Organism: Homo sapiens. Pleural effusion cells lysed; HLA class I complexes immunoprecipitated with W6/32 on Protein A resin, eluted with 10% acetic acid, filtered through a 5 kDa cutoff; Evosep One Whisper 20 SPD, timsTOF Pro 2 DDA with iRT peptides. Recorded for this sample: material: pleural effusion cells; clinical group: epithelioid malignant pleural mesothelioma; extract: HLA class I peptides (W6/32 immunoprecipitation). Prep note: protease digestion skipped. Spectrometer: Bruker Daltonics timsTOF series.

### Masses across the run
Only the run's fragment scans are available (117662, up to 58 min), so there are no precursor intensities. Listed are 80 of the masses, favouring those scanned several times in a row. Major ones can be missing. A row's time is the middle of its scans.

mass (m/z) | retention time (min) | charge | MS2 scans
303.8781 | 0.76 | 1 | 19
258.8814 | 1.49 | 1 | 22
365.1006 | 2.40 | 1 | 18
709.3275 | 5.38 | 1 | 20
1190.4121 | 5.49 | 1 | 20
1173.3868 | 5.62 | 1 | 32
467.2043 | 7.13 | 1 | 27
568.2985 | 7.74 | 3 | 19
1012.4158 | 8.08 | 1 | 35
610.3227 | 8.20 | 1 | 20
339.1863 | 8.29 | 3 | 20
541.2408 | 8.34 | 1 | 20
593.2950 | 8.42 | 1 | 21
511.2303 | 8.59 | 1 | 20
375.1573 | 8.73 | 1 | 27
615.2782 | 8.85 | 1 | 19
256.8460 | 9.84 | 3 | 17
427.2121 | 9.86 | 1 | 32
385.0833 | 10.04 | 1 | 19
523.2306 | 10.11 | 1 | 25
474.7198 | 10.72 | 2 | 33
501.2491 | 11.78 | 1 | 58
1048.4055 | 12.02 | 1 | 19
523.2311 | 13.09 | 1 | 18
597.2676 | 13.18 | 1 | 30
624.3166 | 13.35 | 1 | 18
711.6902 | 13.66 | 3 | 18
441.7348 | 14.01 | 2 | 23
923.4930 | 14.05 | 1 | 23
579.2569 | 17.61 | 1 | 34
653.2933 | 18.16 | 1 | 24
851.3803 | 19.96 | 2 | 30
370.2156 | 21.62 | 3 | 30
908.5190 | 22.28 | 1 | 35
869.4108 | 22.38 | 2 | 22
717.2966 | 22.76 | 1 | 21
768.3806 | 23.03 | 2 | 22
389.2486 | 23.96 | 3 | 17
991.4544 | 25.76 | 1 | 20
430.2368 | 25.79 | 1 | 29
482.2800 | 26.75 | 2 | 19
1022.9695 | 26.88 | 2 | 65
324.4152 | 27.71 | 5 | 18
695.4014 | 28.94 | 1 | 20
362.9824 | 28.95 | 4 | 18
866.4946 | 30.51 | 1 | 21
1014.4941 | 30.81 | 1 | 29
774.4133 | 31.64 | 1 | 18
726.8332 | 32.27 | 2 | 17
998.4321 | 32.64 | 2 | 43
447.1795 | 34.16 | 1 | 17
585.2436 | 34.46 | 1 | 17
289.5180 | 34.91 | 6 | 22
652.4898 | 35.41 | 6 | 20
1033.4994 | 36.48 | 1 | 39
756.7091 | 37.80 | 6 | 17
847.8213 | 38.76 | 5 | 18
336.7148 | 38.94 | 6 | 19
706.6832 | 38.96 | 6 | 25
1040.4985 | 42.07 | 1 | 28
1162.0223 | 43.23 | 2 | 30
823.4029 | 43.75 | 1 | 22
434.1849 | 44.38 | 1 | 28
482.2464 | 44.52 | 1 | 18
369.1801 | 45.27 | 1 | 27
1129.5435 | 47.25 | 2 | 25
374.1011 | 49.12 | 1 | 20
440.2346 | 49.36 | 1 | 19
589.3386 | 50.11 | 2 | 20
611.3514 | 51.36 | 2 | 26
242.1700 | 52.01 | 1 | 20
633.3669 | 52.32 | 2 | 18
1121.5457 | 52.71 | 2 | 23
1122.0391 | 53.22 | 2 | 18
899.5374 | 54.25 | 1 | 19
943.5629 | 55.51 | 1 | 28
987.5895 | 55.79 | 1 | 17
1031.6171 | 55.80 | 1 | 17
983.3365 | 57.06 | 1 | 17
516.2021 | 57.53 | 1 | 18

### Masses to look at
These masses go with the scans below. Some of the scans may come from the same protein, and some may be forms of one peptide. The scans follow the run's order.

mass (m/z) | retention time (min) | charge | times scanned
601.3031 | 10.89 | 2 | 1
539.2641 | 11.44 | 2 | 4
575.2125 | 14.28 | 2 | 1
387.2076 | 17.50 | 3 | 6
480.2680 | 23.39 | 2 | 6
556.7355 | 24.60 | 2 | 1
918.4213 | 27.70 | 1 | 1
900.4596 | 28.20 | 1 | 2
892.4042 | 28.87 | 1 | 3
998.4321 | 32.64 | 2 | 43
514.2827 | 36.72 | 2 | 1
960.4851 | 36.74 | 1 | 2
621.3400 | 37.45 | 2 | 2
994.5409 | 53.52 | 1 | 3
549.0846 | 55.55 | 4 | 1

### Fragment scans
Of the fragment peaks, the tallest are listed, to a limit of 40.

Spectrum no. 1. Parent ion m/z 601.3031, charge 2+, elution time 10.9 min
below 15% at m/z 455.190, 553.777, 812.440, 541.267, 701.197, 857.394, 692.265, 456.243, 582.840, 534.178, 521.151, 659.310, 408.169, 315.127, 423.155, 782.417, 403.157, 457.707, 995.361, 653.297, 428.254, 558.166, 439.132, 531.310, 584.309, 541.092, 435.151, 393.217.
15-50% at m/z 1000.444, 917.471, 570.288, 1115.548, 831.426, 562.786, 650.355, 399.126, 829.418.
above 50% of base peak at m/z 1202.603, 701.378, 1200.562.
Annotation: no assignments
Best match: unidentified

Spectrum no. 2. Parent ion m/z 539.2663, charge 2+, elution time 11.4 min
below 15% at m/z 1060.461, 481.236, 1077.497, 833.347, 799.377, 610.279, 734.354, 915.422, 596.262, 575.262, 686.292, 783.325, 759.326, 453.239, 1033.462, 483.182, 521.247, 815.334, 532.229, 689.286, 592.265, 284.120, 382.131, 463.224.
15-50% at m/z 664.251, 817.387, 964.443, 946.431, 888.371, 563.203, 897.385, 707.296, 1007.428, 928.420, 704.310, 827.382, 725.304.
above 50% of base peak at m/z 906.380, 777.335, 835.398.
Annotation:
734.354,y6
835.398,y7 +T
964.443,y8 +E
817.387,b7
946.431,b8 +E
799.377,b7-H2O
928.420,b8-H2O
Best match: IETKSEEEL - very strong
From: Serine/threonine-protein kinase 10 (STK10, O94804)
Likely co-fragmented peptide: ATELTHEDY [z=2] - y4 563.203, y5 664.251, y6 777.335, b8 897.385, y7 906.380, y8 1007.428

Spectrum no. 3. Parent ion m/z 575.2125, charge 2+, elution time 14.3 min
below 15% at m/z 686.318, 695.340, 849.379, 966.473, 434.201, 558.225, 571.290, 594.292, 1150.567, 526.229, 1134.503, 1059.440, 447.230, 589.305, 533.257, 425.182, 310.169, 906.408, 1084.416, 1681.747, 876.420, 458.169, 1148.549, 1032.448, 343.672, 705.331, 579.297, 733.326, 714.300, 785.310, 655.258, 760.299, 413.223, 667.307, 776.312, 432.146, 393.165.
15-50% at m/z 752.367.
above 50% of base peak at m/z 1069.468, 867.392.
Annotation: no assignments
Best match: not identified

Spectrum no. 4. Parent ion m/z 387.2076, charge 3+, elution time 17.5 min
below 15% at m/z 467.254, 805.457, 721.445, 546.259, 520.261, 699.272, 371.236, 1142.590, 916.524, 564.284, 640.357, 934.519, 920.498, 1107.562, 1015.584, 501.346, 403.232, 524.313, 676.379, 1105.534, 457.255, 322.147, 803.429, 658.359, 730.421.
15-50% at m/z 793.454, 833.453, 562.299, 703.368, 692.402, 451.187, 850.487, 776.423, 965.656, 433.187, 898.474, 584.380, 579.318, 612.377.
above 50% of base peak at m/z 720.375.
Annotation:
579.318,y4
692.402,y5 +I
793.454,y6 +T
850.487,b7
562.299,y4-NH3
776.423,y6-NH3
457.255,y7-NH3++
451.187,b4-NH3
564.284,b5-NH3
720.375,b6-NH3
833.453,b7-NH3
371.236,int. TIR
Best match: QTHTIRIQY - very strong
From: Proteoglycan 4 (PRG4, Q92954)

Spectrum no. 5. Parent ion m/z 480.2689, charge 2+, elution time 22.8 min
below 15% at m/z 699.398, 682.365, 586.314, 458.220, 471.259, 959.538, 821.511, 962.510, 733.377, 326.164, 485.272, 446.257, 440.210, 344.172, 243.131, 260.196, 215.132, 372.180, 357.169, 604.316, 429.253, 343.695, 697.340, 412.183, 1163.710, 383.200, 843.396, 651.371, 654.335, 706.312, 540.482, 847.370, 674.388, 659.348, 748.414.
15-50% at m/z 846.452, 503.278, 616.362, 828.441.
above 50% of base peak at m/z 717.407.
Annotation:
260.196,y2 +KL
446.257,y4 +GE
503.278,y5 +G
616.362,y6 +L
717.407,y7 +T
846.452,y8 +E
243.131,b2 +LE
828.441,b8
485.272,y5-H2O
699.398,y7-H2O
326.164,b3-H2O
471.259,p-H2O++
959.538,p
357.169,int. LGGE
372.180,int. GGEK
Best match: LETLGGEKL - moderate / LETIEVKGA - very weak
More than one peptide fits the precursor and some of the fragments.
From: Serine/threonine-protein kinase 10 (STK10, O94804), if the peptide is right

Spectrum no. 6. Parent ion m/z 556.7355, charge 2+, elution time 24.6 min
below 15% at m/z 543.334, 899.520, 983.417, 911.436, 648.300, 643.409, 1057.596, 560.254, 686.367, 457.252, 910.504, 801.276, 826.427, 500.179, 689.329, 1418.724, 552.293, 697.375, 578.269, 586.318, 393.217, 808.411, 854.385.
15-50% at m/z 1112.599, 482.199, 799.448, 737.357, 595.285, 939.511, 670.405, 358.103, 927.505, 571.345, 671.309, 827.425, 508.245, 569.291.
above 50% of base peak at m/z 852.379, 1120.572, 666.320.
Annotation:
482.199,y3 +HYY
595.285,y4 +L
666.320,y5 +A
737.357,y6 +A
852.379,y7 +D
983.417,y8 +M
358.103,b3-H2O
500.179,b5-H2O
393.217,int. AALH
Best match: EMDAALHYY - very strong
From: Intraflagellar transport protein 140 homolog (IFT140, Q96RY7)

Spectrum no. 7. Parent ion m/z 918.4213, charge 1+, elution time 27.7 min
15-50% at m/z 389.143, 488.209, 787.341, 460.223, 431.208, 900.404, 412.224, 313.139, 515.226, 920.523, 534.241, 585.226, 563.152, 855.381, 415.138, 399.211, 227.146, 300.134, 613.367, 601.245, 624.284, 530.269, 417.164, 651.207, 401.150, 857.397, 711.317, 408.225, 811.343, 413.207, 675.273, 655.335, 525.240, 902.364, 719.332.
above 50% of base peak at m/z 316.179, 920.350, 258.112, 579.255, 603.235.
Annotation:
316.179,y3 +PSL
431.208,y4 +D
530.269,y5 +V
258.112,b3 +AEG
389.143,b4 +M
488.209,b5 +V
603.235,b6 +D
787.341,b8 +PS
413.207,y4-H2O
585.226,b6-H2O
900.404,p-H2O
Best match: AEGMVDPSL - very strong
From: Alpha-1,3-mannosyl-glycoprotein 4-beta-N-acetylglucosaminyltransferase A (MGAT4A, Q9UM21)

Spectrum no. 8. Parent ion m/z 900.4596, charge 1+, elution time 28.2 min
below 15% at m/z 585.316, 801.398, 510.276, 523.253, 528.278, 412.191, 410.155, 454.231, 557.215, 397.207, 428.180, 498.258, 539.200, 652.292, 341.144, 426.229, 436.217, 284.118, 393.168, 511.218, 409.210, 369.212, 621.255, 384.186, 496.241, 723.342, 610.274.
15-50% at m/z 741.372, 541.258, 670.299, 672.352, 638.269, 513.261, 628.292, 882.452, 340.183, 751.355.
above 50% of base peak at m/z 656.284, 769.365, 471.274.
Annotation:
471.274,y4
585.316,y6 +GG
672.352,y7 +S
801.398,y8 +E
656.284,b7
769.365,b8 +I
510.276,y5-H2O
638.269,b7-H2O
751.355,b8-H2O
628.292,a7
741.372,a8
882.452,p-H2O
284.118,int. GPE
340.183,int. PEI
341.144,int. GGPE
397.207,int. GPEI
Best match: VESGGPEIL - very strong
From: HEAT repeat-containing protein 1 (HEATR1, Q9H583)

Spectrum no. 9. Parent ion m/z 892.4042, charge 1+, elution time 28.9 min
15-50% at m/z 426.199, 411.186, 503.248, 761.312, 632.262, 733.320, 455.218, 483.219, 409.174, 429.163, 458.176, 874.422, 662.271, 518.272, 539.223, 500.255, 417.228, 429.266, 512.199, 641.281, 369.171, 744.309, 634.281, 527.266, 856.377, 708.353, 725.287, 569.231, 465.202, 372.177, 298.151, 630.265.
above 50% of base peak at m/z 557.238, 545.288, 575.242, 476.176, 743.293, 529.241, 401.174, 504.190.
Annotation:
417.228,y4
518.272,y5 +T
476.176,b5
575.242,b6 +V
632.262,b7 +G
761.312,b8 +E
557.238,b6-H2O
743.293,b8-H2O
744.309,b8-H2O isotope
Best match: GEGMTVGEL - very strong
From: Modulator of apoptosis 1 (MOAP1, Q96BY2)

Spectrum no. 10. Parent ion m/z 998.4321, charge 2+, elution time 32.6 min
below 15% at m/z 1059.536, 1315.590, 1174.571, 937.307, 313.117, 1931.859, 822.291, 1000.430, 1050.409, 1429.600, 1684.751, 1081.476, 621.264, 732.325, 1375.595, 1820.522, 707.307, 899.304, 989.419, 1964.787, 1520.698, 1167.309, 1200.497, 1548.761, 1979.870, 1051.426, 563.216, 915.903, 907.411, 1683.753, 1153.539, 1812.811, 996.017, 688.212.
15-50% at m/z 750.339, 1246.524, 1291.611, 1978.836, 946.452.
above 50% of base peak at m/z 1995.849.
Annotation: no assignments
Best match: no reliable match

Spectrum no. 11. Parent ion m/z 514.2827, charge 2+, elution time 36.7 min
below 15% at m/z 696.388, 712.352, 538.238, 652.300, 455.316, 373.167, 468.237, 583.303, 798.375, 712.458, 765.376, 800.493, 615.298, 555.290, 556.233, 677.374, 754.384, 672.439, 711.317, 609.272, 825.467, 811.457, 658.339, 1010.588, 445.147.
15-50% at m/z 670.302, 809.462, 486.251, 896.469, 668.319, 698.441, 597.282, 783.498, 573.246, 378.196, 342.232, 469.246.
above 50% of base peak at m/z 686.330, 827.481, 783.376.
Annotation:
342.232,y3 +PLL
455.316,y4 +I
698.441,y6 +DK
827.481,y7 +E
445.147,b4
573.246,b5 +K
686.330,b6 +I
783.376,b7 +P
896.469,b8 +L
809.462,y7-H2O
556.233,b5-NH3
668.319,b6-H2O
765.376,b7-H2O
658.339,a6
373.167,int. EDK
486.251,int. EDKI
Best match: AEEDKIPLL - very strong
From: Ras-related protein Ral-B (RALB, P11234)

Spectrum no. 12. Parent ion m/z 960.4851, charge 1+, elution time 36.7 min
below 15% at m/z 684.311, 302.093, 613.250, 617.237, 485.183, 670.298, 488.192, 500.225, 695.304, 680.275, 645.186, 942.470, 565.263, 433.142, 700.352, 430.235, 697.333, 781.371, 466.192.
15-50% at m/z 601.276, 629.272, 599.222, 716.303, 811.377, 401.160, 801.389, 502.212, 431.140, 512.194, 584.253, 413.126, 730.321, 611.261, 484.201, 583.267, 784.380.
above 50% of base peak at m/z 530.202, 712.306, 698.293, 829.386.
Annotation:
401.160,b4
530.202,b5 +E
629.272,b6 +V
716.303,b7 +S
829.386,b8 +L
512.194,b5-H2O
611.261,b6-H2O
698.293,b7-H2O
811.377,b8-H2O
502.212,a5
601.276,a6
801.389,a8
942.470,p-H2O
302.093,int. EGD
431.140,int. EGDE
Best match: VEGDEVSLL - strong / DVADVESLL - very weak
More than one peptide fits the precursor and some of the fragments.
From: Putative neutrophil cytosol factor 1B (NCF1B, A6NI72) (or a close relative)

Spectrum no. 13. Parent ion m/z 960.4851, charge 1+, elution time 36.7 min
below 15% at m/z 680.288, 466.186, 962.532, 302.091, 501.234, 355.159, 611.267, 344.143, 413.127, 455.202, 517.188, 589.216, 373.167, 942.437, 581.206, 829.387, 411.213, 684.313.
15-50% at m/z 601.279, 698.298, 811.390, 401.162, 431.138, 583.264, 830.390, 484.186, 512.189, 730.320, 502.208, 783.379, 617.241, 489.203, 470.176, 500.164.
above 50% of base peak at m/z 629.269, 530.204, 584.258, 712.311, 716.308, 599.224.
Same precursor as scan 12 and at about the same time. The peaks in common include that scan's b4, b5, b6, b7 and b8.
Annotation:
401.162,b4
530.204,b5 +E
629.269,b6 +V
716.308,b7 +S
829.387,b8 +L
512.189,b5-H2O
611.267,b6-H2O
698.298,b7-H2O
373.167,a4
502.208,a5
601.279,a6
302.091,int. EGD
344.143,int. DEV
431.138,int. EGDE
Best match: VEGDEVSLL - very strong
From: Putative neutrophil cytosol factor 1B (NCF1B, A6NI72) (or a close relative)

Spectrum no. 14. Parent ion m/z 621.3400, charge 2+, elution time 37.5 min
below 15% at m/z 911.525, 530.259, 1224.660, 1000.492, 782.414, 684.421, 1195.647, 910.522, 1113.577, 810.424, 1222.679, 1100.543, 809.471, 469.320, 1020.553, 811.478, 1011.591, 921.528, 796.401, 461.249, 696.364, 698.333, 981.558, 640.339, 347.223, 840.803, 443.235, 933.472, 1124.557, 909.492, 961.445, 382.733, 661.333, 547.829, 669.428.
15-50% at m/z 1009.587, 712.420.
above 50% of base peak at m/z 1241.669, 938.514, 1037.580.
Annotation:
530.259,y4
1000.492,y8
1113.577,y9 +L
469.320,b4
712.420,b6 +GW
809.471,b7 +P
938.514,b8 +E
1037.580,b9 +V
461.249,b8-NH3++
1020.553,b9-NH3
684.421,a6
910.522,a8
1009.587,a9
1241.669,p
Best match: KLARGWPEVW - very strong
From: Transport and Golgi organization protein 1 homolog (MIA3, Q5JRA6)

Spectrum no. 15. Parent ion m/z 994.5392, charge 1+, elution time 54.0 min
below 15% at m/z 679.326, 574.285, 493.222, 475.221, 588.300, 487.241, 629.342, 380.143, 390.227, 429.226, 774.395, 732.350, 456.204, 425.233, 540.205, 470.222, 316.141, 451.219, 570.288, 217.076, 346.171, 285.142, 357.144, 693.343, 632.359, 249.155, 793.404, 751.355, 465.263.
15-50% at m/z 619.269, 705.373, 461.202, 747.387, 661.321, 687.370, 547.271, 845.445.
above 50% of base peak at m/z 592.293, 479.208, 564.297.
Annotation:
217.076,b2 +SE
316.141,b3 +V
479.208,b4 +Y
592.293,b5 +L
705.373,b6 +L
461.202,b4-H2O
574.285,b5-H2O
687.370,b6-H2O
774.395,b7-H2O
845.445,b8-H2O
451.219,a4
564.297,a5
Best match: SEVYLLSAL - strong
From: HEAT repeat-containing protein 1 (HEATR1, Q9H583)

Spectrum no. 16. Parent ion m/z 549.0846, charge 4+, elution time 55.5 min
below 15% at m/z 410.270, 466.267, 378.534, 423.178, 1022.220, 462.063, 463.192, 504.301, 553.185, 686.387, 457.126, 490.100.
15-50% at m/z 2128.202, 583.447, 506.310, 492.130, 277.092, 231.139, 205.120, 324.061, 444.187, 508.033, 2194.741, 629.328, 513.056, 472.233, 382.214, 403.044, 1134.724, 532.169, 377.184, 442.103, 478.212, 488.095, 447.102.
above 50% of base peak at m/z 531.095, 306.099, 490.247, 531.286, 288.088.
Annotation: no assignments
Best match: not identified

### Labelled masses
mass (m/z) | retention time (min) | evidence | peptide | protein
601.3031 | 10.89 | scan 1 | unknown | -
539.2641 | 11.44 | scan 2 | IETKSEEEL | STK10
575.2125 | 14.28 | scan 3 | unknown | -
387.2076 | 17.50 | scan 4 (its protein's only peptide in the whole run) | QTHTIRIQY | PRG4 (rests on one peptide)
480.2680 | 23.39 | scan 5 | LETLGGEKL (uncertain) | STK10, if the peptide is right
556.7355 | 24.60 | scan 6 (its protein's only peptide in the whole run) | EMDAALHYY | IFT140 (rests on one peptide)
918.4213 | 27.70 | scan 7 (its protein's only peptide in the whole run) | AEGMVDPSL | MGAT4A (rests on one peptide)
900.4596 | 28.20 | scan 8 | VESGGPEIL | HEATR1
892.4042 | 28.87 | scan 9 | GEGMTVGEL | MOAP1
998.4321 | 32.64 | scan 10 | unknown | -
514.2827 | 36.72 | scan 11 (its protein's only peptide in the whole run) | AEEDKIPLL | RALB (rests on one peptide)
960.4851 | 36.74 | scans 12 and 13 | VEGDEVSLL | NCF1B (or a close relative)
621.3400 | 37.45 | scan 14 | KLARGWPEVW | MIA3
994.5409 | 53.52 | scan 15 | SEVYLLSAL | HEATR1
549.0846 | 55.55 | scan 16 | unknown | -

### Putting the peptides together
- Scans 8 and 15: 2 peptides of HEAT repeat-containing protein 1 (HEATR1, Q9H583). These scans cover residues 1535-1543 and 1753-1761 of its 2144 residues.